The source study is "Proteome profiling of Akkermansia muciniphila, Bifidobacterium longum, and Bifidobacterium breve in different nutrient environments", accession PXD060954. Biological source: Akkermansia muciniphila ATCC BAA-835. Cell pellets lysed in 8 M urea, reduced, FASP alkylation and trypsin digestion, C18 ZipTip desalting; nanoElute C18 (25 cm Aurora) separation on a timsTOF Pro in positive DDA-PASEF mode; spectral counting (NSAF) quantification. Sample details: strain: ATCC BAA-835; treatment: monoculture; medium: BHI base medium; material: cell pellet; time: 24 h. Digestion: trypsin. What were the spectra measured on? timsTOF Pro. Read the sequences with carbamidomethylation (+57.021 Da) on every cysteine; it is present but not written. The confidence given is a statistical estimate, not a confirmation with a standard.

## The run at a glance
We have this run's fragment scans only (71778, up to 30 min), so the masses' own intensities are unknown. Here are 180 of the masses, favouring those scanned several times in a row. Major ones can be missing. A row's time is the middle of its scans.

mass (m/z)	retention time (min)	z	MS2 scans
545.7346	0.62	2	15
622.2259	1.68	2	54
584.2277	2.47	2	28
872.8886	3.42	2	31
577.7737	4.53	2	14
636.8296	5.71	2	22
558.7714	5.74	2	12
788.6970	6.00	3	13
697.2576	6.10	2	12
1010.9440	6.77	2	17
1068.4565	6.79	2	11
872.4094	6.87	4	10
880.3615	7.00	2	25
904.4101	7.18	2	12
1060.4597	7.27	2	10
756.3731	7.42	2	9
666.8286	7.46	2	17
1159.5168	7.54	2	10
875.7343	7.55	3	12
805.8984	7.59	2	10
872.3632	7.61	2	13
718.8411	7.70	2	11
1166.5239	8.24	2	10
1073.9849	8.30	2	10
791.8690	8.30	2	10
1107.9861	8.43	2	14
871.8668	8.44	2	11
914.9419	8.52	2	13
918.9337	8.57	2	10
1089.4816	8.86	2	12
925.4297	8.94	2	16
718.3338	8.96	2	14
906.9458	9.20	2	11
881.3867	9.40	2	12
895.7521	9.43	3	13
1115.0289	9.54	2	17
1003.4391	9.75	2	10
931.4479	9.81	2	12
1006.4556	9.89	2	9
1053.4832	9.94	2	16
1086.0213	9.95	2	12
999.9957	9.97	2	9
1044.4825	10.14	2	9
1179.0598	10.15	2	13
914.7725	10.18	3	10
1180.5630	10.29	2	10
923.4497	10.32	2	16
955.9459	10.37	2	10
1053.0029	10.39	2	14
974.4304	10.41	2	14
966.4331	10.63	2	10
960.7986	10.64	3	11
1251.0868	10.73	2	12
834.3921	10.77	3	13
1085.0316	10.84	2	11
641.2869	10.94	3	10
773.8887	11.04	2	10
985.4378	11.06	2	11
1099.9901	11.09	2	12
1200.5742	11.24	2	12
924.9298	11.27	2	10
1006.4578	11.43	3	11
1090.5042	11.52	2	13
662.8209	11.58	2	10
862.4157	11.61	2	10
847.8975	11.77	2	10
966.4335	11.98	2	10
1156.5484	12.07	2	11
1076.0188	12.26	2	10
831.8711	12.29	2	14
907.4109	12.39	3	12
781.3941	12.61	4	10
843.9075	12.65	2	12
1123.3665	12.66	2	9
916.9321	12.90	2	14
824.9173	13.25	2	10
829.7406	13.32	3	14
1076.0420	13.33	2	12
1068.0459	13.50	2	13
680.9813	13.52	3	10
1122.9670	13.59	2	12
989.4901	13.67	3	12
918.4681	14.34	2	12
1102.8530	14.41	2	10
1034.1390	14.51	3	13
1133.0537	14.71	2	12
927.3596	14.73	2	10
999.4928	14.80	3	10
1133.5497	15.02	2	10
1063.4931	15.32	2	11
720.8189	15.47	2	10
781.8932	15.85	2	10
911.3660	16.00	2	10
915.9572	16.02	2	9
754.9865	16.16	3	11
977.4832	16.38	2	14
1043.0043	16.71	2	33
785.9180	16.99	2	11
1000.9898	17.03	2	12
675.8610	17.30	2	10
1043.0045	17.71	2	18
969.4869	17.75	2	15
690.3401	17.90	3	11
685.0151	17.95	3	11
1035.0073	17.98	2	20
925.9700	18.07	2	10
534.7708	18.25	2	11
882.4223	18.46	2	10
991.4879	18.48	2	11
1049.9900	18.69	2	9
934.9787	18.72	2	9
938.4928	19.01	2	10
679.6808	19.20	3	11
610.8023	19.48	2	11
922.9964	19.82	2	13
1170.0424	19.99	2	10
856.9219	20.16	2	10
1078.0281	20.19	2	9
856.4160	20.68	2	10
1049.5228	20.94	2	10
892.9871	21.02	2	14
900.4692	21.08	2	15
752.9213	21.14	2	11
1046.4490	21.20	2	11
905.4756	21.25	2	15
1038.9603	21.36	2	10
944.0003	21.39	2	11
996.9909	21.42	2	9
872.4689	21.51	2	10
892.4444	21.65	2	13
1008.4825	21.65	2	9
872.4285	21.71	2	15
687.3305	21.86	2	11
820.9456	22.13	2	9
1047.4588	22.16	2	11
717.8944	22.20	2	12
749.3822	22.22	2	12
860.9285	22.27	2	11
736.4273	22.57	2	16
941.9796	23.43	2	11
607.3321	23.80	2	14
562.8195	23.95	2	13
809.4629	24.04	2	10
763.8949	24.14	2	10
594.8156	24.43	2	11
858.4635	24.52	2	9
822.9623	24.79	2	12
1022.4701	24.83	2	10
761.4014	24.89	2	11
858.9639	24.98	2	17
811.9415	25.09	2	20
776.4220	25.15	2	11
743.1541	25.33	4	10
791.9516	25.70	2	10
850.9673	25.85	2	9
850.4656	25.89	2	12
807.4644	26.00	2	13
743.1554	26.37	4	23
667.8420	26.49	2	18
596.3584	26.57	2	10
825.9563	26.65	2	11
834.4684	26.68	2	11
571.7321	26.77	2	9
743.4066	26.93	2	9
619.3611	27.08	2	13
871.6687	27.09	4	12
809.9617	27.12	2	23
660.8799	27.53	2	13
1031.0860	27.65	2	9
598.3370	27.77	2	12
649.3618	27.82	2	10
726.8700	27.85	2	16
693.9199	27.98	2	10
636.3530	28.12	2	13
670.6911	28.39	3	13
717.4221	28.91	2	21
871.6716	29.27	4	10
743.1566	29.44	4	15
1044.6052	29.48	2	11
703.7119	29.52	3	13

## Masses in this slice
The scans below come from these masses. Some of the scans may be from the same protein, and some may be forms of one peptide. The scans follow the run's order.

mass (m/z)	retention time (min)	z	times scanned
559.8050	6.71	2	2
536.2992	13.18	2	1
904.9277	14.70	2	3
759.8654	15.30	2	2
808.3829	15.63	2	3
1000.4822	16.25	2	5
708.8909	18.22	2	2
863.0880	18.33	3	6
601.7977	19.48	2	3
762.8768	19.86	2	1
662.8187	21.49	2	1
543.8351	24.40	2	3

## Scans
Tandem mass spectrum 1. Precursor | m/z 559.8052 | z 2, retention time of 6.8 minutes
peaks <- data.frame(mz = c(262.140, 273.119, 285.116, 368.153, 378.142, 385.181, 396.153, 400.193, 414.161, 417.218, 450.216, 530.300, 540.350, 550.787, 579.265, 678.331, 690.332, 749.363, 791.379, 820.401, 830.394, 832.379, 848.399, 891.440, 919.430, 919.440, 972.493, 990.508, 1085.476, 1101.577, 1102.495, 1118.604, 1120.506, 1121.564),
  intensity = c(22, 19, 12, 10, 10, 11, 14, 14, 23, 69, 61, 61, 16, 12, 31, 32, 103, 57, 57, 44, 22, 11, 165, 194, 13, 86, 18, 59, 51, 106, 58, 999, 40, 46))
Ranked matches:
1) KVAAAVETSDK: firm
Protein: Small ribosomal subunit protein bS20 (rpsT, B2UM23)
Annotation: y2 at 262.140, y4 at 450.216, b6 at 540.350, y5 at 579.265, y6 at 678.331, y7 at 749.363, y8 at 820.401, y9 at 891.440, b10 at 972.493, y10 at 990.508, parent at 1118.604

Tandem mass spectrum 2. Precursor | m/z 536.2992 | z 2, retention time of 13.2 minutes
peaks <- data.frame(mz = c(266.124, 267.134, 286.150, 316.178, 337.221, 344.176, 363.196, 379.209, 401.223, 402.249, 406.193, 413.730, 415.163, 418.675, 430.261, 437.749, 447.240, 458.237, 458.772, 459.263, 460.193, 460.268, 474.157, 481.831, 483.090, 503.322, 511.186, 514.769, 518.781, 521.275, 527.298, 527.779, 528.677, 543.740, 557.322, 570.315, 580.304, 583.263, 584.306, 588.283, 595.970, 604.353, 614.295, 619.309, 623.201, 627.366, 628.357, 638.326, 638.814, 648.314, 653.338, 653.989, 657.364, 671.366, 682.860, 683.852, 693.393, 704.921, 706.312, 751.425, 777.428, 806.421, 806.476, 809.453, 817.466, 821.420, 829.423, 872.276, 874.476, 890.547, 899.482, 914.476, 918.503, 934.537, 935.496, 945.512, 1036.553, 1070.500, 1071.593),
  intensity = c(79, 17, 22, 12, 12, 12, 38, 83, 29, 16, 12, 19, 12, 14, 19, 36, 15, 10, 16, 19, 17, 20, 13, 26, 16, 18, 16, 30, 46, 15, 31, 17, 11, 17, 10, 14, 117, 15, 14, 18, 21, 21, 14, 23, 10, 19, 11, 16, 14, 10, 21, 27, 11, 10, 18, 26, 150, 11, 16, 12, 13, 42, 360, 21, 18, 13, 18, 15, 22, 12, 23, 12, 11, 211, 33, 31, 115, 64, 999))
Ranked matches:
1) HQIIYLER: good
Protein: Extracellular solute-binding protein family 5 (Amuc_1685, B2UM59)
Annotation: b2 at 266.124, y2-H2O at 286.150, b3 at 379.209, y7-H2O^2+ at 458.772, y7-NH3^2+ at 459.263, internal-IIYL at 503.322, parent-H2O^2+ at 527.298, y4 at 580.304, b5-NH3 at 638.326, y5 at 693.393, y6 at 806.476, y7 at 934.537, parent at 1071.593

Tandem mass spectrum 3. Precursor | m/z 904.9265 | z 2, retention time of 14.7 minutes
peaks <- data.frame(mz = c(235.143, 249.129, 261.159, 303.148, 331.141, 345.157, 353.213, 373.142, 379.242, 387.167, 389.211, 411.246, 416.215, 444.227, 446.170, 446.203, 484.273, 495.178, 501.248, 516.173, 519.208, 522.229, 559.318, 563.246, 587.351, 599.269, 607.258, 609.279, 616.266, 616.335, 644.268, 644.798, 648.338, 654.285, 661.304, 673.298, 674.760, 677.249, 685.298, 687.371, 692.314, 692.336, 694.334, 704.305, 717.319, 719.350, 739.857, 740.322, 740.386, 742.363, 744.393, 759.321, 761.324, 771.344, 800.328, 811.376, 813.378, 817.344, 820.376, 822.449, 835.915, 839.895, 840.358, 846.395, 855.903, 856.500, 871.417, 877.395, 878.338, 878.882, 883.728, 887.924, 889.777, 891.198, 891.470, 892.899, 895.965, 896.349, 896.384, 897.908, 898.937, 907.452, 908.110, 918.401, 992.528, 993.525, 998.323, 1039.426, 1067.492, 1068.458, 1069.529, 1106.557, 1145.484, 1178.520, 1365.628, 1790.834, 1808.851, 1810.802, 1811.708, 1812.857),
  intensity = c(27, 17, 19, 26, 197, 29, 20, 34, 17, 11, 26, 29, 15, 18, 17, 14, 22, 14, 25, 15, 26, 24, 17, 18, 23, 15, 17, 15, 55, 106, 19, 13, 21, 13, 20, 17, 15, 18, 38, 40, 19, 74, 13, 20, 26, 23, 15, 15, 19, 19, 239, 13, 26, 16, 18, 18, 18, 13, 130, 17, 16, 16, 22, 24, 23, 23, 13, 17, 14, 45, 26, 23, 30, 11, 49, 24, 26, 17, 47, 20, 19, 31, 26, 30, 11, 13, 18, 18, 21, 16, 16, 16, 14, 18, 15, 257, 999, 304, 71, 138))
Ranked matches:
1) VACLGDSNTFGAGVAGANK: firm
Protein: Lipolytic protein G-D-S-L family (Amuc_1259, B2URJ9)
Annotation: y2 at 261.159, a3 at 303.148, b3 at 331.141, internal-ACL at 345.157, y4 at 389.211, b4 at 444.227, internal-CLGD at 446.170, b5 at 501.248, y6 at 559.318, b6 at 616.266, y7 at 616.335, b7-H2O at 685.298, y8 at 687.371, y16^2+ at 739.857, y9 at 744.393, b8-NH3 at 800.328, y17-NH3^2+ at 811.376, b8 at 817.344, y18-H2O^2+ at 846.395, y10 at 891.470, b9 at 918.401, y11 at 992.528, y11 iso1 at 993.525, y12 at 1106.557, y15 at 1365.628, parent at 1808.851

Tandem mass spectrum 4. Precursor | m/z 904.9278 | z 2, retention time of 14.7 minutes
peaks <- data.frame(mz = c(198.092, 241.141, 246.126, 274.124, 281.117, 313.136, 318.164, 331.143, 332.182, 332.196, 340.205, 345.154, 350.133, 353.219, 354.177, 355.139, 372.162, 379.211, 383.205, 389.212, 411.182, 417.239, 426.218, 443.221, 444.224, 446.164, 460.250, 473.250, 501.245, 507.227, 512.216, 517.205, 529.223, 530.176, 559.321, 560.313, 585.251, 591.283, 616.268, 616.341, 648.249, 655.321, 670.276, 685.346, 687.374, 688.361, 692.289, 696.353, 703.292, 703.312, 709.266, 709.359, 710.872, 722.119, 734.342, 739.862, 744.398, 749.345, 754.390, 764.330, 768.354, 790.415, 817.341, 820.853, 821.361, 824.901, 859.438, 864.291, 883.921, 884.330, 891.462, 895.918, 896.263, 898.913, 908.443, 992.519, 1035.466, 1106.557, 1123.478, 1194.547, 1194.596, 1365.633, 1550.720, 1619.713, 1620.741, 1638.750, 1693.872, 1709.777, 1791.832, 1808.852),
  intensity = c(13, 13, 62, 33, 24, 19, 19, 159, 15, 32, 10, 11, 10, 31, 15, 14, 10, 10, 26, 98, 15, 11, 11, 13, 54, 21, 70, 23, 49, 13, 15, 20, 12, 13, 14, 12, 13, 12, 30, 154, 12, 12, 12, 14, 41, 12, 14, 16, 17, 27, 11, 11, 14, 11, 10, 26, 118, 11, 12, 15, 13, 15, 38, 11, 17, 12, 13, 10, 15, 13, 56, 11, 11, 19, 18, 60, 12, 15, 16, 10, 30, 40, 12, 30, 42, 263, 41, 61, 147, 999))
Same precursor as scan 3 and at about the same time. Shared peaks include scan 3's y7, y8, y9, y10, y11, y12, y15 and y16^2+.
Ranked matches:
1) VACLGDSNTFGAGVAGANK: firm
Protein: Lipolytic protein G-D-S-L family (Amuc_1259, B2URJ9)
Annotation: internal-CL-CO at 246.126, internal-CL at 274.124, b3-H2O at 313.136, b3 at 331.143, y3 at 332.196, y4 at 389.212, b4-H2O at 426.218, y5-NH3 at 443.221, b4 at 444.224, y5 at 460.250, a5 at 473.250, b5 at 501.245, y6 at 559.321, b6 at 616.268, y7 at 616.341, y8 at 687.374, b7 at 703.312, y16^2+ at 739.862, y9 at 744.398, b8 at 817.341, y10 at 891.462, parent-H2O^2+ at 895.918, y11 at 992.519, y12 at 1106.557, y15 at 1365.633, y17-H2O at 1620.741, y17 at 1638.750, y18 at 1709.777, parent at 1808.852

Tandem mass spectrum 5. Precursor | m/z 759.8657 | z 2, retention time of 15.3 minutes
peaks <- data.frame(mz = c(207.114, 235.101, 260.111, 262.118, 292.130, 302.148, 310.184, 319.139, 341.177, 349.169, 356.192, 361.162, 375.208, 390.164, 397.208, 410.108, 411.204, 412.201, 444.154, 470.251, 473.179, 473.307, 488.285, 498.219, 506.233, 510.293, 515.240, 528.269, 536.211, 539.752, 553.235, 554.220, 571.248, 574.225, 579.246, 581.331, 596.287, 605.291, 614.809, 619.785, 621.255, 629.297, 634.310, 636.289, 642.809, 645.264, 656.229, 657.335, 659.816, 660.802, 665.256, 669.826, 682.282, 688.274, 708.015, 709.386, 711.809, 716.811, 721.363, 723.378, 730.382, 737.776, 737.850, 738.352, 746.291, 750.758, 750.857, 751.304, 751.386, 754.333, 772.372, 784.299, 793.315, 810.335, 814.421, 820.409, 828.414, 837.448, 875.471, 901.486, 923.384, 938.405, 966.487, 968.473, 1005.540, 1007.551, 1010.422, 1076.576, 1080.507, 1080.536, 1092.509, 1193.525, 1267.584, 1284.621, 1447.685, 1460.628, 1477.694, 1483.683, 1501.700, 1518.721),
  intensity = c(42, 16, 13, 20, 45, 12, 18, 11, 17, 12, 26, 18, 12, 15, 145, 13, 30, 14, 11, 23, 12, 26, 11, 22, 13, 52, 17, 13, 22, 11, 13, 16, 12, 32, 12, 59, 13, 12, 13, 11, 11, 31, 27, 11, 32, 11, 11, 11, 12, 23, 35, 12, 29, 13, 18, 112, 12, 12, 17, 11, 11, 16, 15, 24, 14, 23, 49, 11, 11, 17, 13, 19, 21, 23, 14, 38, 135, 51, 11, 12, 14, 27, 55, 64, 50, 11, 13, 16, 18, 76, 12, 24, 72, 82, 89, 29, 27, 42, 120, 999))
Ranked matches:
1) AYGFNEQQALSYK: firm
Protein: Lipolytic protein G-D-S-L family (Amuc_1259, B2URJ9)
Annotation: a2 at 207.114, b3 at 292.130, internal-GFN at 319.139, y3 at 397.208, y4 at 510.293, b5-NH3 at 536.211, b5 at 553.235, y5 at 581.331, y10-H2O^2+ at 605.291, y11-NH3^2+ at 634.310, y11^2+ at 642.809, b6-NH3 at 665.256, b6 at 682.282, y6 at 709.386, parent-H2O^2+ at 750.857, b7-NH3 at 793.315, b7 at 810.335, y7-NH3 at 820.409, y7 at 837.448, b8 at 938.405, y8 at 966.487, y9 at 1080.536, y11-NH3 at 1267.584, y11 at 1284.621, y12 at 1447.685, parent at 1518.721

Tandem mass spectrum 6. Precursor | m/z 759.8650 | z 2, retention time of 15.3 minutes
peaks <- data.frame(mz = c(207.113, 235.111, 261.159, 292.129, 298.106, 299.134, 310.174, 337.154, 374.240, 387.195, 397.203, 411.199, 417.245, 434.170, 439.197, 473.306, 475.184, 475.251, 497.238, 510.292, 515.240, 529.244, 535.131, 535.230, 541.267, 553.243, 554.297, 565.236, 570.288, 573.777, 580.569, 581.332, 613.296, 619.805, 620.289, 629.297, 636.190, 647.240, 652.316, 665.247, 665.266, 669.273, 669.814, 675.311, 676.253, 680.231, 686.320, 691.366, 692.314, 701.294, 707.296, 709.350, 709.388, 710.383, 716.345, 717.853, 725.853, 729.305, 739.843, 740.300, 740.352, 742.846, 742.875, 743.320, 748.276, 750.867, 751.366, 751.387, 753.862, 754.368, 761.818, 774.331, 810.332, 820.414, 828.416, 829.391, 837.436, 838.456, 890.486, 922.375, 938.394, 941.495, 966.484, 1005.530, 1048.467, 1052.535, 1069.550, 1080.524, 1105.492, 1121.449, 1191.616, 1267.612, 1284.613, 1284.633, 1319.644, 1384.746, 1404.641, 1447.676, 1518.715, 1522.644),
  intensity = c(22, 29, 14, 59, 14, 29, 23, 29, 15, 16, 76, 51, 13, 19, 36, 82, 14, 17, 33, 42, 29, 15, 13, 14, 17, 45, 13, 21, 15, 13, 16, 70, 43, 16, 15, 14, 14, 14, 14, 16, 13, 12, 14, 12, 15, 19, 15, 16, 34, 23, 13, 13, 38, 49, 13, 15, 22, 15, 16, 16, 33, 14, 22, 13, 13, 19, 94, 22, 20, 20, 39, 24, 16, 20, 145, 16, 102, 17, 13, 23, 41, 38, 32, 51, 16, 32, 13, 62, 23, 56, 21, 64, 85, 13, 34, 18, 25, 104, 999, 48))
The same precursor as scan 5 and at about the same time. Recurring here: that scan's y4, y5, y6, y7, y8, y9, y11 and y12.
Ranked matches:
1) AYGFNEQQALSYK: firm
Protein: Lipolytic protein G-D-S-L family (Amuc_1259, B2URJ9)
Annotation: a2 at 207.113, b2 at 235.111, b3 at 292.129, y2 at 310.174, y3 at 397.203, a4 at 411.199, b4 at 439.197, y4 at 510.292, b5-H2O at 535.230, b5 at 553.243, y5 at 581.332, b6-NH3 at 665.266, y6-H2O at 691.366, y6 at 709.388, parent-H2O^2+ at 750.867, parent-NH3^2+ at 751.366, b7 at 810.332, y7-NH3 at 820.414, y7 at 837.436, b8 at 938.394, y8 at 966.484, y9 at 1080.524, b10-NH3 at 1105.492, y11-NH3 at 1267.612, y11 at 1284.613, y12 at 1447.676, parent at 1518.715
Likely also present: TVENADGNFVVLNK (2+), giving y3 at 374.240, y4 at 473.306, b5 at 515.240, y9 at 1005.530, y12 at 1319.644

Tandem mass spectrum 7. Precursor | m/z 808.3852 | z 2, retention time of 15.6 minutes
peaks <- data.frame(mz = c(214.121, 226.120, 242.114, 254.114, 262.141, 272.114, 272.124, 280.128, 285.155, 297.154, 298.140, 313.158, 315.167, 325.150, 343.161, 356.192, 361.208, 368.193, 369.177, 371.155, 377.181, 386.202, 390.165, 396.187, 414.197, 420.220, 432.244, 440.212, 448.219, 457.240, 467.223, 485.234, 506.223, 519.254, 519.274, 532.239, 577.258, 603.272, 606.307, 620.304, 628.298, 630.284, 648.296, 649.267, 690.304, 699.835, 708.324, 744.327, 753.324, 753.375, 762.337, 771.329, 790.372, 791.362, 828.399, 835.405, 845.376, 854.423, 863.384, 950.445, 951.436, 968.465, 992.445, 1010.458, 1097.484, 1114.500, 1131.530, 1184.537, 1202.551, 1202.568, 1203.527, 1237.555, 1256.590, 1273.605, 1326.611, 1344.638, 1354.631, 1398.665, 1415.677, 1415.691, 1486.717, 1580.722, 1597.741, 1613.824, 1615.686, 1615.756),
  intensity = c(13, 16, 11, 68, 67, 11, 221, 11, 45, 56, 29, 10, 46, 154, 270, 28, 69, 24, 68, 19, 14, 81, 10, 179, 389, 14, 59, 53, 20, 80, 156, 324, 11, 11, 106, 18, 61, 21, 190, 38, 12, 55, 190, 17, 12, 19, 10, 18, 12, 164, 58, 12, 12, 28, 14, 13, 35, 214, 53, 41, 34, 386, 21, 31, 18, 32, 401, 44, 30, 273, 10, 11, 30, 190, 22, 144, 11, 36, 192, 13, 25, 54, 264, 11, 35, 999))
Ranked matches:
1) EAAAAAYNTFSSAVDK: firm
Protein: Small ribosomal subunit protein bS20 (rpsT, B2UM23)
Annotation: b3-H2O at 254.114, y2 at 262.141, b3 at 272.124, internal-AAAA at 285.155, a4 at 315.167, b4-H2O at 325.150, b4 at 343.161, y3 at 361.208, internal-AAAY at 377.181, a5 at 386.202, b5-H2O at 396.187, b5 at 414.197, y4 at 432.244, a6 at 457.240, b6-H2O at 467.223, b6 at 485.234, y5 at 519.274, y6 at 606.307, a7 at 620.304, y12-H2O^2+ at 628.298, b7-H2O at 630.284, b7 at 648.296, y14-NH3^2+ at 699.835, b8-H2O at 744.327, y7 at 753.375, b8 at 762.337, b9-H2O at 845.376, y8 at 854.423, b9 at 863.384, y9-H2O at 950.445, y9-NH3 at 951.436, y9 at 968.465, b10-H2O at 992.445, b10 at 1010.458, b11 at 1097.484, y10-NH3 at 1114.500, y10 at 1131.530, y11 at 1202.568, b13-H2O at 1237.555, y12-NH3 at 1256.590, y12 at 1273.605, y13 at 1344.638, b14 at 1354.631, y14-NH3 at 1398.665, y14 at 1415.677, y15 at 1486.717, parent at 1615.756

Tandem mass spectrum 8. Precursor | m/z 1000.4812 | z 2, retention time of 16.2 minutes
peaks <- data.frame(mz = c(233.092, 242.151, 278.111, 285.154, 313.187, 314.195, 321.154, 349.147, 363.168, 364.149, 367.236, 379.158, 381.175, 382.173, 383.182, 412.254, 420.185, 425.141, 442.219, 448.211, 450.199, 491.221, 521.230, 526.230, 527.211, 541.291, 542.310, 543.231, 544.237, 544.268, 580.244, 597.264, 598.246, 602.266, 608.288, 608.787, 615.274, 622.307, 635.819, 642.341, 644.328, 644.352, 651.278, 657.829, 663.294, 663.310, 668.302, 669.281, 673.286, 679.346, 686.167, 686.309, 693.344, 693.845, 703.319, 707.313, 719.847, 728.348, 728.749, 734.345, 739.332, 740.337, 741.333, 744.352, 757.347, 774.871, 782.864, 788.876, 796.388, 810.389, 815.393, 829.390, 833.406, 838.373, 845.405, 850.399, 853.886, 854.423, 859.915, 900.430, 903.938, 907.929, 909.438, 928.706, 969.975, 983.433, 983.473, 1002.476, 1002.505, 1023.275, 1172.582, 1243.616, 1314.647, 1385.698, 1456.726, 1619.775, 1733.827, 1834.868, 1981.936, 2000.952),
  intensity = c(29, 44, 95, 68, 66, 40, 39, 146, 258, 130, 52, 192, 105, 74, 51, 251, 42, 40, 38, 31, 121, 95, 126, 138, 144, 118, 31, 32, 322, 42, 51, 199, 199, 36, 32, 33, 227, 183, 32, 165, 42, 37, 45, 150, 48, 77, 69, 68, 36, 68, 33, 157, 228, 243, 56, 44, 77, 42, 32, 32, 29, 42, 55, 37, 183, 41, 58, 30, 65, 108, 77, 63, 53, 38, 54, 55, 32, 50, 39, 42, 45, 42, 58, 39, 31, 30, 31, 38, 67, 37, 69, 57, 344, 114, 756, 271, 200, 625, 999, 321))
Ranked matches:
1) VAAAVETSDKEAAAAAYNTF: firm
Protein: Small ribosomal subunit protein bS20 (rpsT, B2UM23)
Annotation: b3 at 242.151, internal-YN at 278.111, internal-AAAA at 285.154, b4 at 313.187, internal-AYN at 349.147, y3-H2O at 363.168, y3-NH3 at 364.149, internal-YNT at 379.158, y3 at 381.175, b5 at 412.254, internal-AAYN at 420.185, internal-AYNT at 450.199, y4-H2O at 526.230, y4-NH3 at 527.211, b6 at 541.291, y4 at 544.237, y5-H2O at 597.264, y5-NH3 at 598.246, y5 at 615.274, b13^2+ at 622.307, b7 at 642.341, b14^2+ at 657.829, y6-H2O at 668.302, y6-NH3 at 669.281, y6 at 686.309, b15^2+ at 693.344, b15^2+ iso1 at 693.845, b16-H2O^2+ at 719.847, y7-H2O at 739.332, y7 at 757.347, b17^2+ at 810.389, b19-NH3^2+ at 909.438, b12 at 1172.582, b13 at 1243.616, b14 at 1314.647, b15 at 1385.698, b16 at 1456.726, b17 at 1619.775, b18 at 1733.827, b19 at 1834.868

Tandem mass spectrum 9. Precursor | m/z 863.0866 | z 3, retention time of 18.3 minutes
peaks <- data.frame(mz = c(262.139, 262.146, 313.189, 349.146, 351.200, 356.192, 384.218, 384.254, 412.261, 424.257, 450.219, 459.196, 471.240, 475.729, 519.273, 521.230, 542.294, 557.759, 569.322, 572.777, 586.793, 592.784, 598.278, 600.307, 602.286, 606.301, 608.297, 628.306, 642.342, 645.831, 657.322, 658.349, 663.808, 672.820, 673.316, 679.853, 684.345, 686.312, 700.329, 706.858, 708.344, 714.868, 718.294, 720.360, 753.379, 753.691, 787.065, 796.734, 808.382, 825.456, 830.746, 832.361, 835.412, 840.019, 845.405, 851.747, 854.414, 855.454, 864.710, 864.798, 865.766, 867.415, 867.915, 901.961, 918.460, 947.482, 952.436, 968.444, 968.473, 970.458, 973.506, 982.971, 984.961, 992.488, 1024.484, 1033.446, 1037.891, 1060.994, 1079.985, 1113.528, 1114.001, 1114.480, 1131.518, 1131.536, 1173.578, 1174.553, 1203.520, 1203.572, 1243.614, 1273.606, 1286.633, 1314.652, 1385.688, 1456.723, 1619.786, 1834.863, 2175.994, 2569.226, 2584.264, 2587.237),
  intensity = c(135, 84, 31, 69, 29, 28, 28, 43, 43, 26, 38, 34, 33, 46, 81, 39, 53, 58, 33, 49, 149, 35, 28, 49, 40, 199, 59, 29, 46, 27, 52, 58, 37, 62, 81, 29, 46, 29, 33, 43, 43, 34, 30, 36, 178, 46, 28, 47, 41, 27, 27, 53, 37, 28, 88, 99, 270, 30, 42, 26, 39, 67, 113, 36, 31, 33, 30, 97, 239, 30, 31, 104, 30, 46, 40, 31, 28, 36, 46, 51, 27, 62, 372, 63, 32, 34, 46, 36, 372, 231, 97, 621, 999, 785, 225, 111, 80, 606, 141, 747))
Relative to scan 8, the neutral mass is about 587.29 Da heavier. The peaks in common include that scan's b5, b7, b13, b14, b15, b16, b17 and b19. Moved by the same mass: that scan's y3 to 968.473 (y9 here), y4 to 1131.536 (y10 here), y6 to 1273.606 (y12 here).
Ranked matches:
1) VAAAVETSDKEAAAAAYNTFSSAVDK: firm
Protein: Small ribosomal subunit protein bS20 (rpsT, B2UM23)
Annotation: y2 at 262.139, b4 at 313.189, b5 at 412.261, y9-H2O^2+ at 475.729, y5 at 519.273, y10-NH3^2+ at 557.759, b12^2+ at 586.793, y11-H2O^2+ at 592.784, y6 at 606.301, y12-H2O^2+ at 628.306, b7 at 642.342, y13-H2O^2+ at 663.808, y13^2+ at 672.820, y13^2+ iso1 at 673.316, b15-H2O^2+ at 684.345, y14^2+ at 708.344, b16-NH3^2+ at 720.360, y7 at 753.379, y16^2+ at 808.382, y8 at 854.414, b18^2+ at 867.415, b18^2+ iso1 at 867.915, y9 at 968.473, b20-NH3^2+ at 982.971, y21-NH3^2+ at 1079.985, y10-H2O at 1113.528, y10 at 1131.536, y23^2+ at 1173.578, b13 at 1243.614, y12 at 1273.606, b14 at 1314.652, b15 at 1385.688, b16 at 1456.723, b17 at 1619.786, b19 at 1834.863, y21 at 2175.994, parent at 2587.237

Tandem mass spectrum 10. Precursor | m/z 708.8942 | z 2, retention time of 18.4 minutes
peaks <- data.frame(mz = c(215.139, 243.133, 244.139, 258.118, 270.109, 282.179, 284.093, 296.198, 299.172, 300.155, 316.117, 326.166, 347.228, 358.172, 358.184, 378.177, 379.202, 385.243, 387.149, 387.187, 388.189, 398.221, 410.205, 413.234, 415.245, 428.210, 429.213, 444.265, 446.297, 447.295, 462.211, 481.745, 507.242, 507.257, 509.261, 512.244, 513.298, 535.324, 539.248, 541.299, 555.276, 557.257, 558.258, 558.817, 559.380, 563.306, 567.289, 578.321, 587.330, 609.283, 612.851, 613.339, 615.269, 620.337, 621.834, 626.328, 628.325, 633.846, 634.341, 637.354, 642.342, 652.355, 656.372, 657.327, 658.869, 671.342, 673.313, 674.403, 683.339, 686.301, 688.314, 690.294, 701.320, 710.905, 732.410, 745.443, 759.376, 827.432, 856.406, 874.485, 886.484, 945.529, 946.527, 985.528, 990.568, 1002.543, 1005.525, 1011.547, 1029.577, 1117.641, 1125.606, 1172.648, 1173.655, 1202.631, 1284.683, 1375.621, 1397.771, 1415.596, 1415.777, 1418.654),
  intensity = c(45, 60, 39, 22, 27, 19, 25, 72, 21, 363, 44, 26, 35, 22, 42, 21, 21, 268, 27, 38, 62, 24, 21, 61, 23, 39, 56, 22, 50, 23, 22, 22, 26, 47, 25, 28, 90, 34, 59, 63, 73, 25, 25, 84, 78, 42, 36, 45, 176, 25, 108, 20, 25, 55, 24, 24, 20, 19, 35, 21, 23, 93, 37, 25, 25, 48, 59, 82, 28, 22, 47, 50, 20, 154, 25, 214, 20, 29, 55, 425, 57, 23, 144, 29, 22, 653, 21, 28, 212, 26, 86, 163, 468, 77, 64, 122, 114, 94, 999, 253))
Ranked matches: unknown
Some peaks fit a peptide that may have been co-isolated: IEGLGAEADLVTVK (2+), giving b2 at 243.133, b3 at 300.155, y3 at 347.228, y4 at 446.297, b6 at 541.299, y5 at 559.380, y7 at 745.443, b9 at 856.406, y8 at 874.485, y9 at 945.529, y10 at 1002.543, y12 at 1172.648

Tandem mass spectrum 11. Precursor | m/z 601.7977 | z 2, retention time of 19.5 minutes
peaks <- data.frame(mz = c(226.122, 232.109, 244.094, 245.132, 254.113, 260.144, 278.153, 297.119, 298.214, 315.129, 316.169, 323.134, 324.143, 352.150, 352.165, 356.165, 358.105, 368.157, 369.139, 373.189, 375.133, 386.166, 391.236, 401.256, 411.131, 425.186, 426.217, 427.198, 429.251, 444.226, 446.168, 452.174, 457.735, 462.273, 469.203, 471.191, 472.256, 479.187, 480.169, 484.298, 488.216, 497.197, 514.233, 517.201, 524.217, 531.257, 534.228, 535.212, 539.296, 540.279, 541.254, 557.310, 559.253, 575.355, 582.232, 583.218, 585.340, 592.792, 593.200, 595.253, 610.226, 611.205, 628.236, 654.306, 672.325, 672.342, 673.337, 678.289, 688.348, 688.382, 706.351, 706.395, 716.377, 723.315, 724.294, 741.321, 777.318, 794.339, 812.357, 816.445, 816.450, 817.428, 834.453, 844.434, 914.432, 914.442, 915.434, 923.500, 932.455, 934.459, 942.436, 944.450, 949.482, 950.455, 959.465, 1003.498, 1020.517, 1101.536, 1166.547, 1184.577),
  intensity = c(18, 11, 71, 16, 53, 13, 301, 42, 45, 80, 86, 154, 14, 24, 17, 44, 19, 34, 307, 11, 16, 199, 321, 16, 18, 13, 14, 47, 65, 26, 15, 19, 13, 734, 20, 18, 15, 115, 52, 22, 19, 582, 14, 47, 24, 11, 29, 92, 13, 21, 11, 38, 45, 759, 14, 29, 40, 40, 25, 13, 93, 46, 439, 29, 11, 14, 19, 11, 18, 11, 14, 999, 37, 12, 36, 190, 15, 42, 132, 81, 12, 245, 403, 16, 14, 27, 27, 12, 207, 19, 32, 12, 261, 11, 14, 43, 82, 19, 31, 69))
Ranked matches: not identified

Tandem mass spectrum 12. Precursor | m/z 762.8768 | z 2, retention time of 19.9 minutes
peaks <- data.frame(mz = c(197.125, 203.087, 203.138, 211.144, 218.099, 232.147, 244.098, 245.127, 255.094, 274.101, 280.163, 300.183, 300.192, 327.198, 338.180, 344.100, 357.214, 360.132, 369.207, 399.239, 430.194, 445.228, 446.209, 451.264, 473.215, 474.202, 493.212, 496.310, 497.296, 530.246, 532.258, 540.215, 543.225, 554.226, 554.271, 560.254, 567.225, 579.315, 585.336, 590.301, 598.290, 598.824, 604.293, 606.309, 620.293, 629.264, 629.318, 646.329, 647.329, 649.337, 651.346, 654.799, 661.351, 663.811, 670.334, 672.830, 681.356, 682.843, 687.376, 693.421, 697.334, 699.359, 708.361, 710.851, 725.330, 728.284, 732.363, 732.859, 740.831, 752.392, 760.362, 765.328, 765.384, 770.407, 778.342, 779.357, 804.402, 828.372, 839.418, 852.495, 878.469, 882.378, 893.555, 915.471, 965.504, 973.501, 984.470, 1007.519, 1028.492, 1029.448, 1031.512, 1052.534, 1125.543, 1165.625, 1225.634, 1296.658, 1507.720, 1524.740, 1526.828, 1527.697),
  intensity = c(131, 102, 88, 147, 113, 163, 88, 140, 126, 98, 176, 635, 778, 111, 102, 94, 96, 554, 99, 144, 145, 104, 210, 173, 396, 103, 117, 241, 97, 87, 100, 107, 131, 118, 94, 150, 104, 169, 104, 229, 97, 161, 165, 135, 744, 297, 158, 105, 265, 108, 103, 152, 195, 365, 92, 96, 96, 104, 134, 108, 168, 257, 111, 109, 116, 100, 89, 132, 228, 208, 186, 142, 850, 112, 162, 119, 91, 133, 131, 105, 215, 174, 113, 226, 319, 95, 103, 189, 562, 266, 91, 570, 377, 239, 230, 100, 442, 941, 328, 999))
Ranked matches:
1) NNMLSSLGEQIYR: firm
Protein: Alpha-N-acetylglucosaminidase (Amuc_0060, B2ULB7)
Annotation: y2 at 338.180, b3 at 360.132, y3 at 451.264, b4 at 473.215, b5-NH3 at 543.225, b5 at 560.254, y4 at 579.315, b6-H2O at 629.264, y12-NH3^2+ at 697.334, y5 at 708.361, a7 at 732.363, b7 at 760.362, y6 at 765.384, y7 at 878.469, y8 at 965.504, y9 at 1052.534, y10 at 1165.625, y11 at 1296.658, parent at 1524.740

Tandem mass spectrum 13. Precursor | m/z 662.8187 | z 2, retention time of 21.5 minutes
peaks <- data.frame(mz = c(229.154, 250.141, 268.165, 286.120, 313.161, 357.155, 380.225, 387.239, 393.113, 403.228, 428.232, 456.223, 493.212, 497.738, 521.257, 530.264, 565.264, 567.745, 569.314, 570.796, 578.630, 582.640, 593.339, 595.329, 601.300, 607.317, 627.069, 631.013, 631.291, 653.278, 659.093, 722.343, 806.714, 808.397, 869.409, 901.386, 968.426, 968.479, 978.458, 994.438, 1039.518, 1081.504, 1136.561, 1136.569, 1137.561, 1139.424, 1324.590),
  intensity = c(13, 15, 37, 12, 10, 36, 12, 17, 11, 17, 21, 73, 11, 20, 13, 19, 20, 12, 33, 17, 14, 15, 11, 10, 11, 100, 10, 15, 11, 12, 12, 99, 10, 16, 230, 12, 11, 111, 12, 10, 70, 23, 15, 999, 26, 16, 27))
Ranked matches:
1) GMPAVFDGFVER: firm
Protein: Extracellular solute-binding protein family 5 (Amuc_1685, B2UM59)
Annotation: internal-PAV at 268.165, b3 at 286.120, b4 at 357.155, y3 at 403.228, a5 at 428.232, b5 at 456.223, y5 at 607.317, y6 at 722.343, y7 at 869.409, y8 at 968.479, y9 at 1039.518, y10 at 1136.569

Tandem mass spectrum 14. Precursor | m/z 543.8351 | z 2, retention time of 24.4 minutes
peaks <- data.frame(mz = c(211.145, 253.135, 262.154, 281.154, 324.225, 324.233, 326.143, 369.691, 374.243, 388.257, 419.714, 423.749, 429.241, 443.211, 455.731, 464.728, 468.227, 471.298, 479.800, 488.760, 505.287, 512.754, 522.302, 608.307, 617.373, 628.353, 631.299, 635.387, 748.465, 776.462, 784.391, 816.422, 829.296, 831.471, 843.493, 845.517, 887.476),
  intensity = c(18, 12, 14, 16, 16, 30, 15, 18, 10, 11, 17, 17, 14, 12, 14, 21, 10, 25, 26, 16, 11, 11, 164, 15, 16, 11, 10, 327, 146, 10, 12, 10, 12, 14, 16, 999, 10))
Ranked matches:
1) AGIPLLFISR: firm
Protein: Lipolytic protein G-D-S-L family (Amuc_1259, B2URJ9)
Annotation: internal-IP at 211.145, y2 at 262.154, internal-IPL at 324.225, internal-LLF at 374.243, y8-NH3^2+ at 471.298, y8^2+ at 479.800, y4 at 522.302, y5-H2O at 617.373, y5 at 635.387, y6 at 748.465, y7 at 845.517

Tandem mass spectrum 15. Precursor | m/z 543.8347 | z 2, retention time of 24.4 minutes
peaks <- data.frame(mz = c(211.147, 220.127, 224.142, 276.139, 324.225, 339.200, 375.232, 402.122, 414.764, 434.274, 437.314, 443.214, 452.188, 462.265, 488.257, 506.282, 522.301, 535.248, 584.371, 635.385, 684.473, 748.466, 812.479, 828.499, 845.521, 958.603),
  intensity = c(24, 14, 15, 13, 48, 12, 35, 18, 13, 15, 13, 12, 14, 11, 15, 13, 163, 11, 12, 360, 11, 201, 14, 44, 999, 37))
Same precursor as scan 14 and at about the same time. Recurring here: that scan's y4, y5, y6 and y7.
Ranked matches:
1) AGIPLLFISR: firm
Protein: Lipolytic protein G-D-S-L family (Amuc_1259, B2URJ9)
Annotation: b3-H2O at 224.142, internal-IPL at 324.225, b4 at 339.200, y3 at 375.232, b5-H2O at 434.274, y4 at 522.301, y5 at 635.385, y6 at 748.466, y7-NH3 at 828.499, y7 at 845.521, y8 at 958.603

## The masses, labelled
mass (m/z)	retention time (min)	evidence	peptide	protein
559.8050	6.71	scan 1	KVAAAVETSDK	rpsT
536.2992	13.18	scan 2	HQIIYLER	Extracellular solute-binding protein family 5 (B2UM59)
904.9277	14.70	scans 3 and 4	VACLGDSNTFGAGVAGANK	Lipolytic protein G-D-S-L family (B2URJ9)
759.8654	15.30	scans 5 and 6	AYGFNEQQALSYK	Lipolytic protein G-D-S-L family (B2URJ9)
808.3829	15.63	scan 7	EAAAAAYNTFSSAVDK	rpsT
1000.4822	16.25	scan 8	VAAAVETSDKEAAAAAYNTF	rpsT
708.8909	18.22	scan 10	unknown	-
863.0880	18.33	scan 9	VAAAVETSDKEAAAAAYNTFSSAVDK	rpsT
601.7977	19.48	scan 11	unknown	-
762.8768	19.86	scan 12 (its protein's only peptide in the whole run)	NNMLSSLGEQIYR	Alpha-N-acetylglucosaminidase (B2ULB7) (rests on one peptide)
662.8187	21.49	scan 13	GMPAVFDGFVER	Extracellular solute-binding protein family 5 (B2UM59)
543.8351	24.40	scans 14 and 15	AGIPLLFISR	Lipolytic protein G-D-S-L family (B2URJ9)

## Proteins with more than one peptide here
- Scans 1, 7, 8 and 9: 4 peptides of Small ribosomal subunit protein bS20 (rpsT, B2UM23). These scans cover residues 34-60 of its 87 residues.
- Scans 2 and 13: 2 peptides of Extracellular solute-binding protein family 5 (Amuc_1685, B2UM59). These scans cover residues 5-16 and 655-662 of its 668 residues.
- Scans 3, 4, 5, 6, 14 and 15: 3 peptides of Lipolytic protein G-D-S-L family (Amuc_1259, B2URJ9). These scans cover residues 434-446, 459-468 and 530-548 of its 725 residues.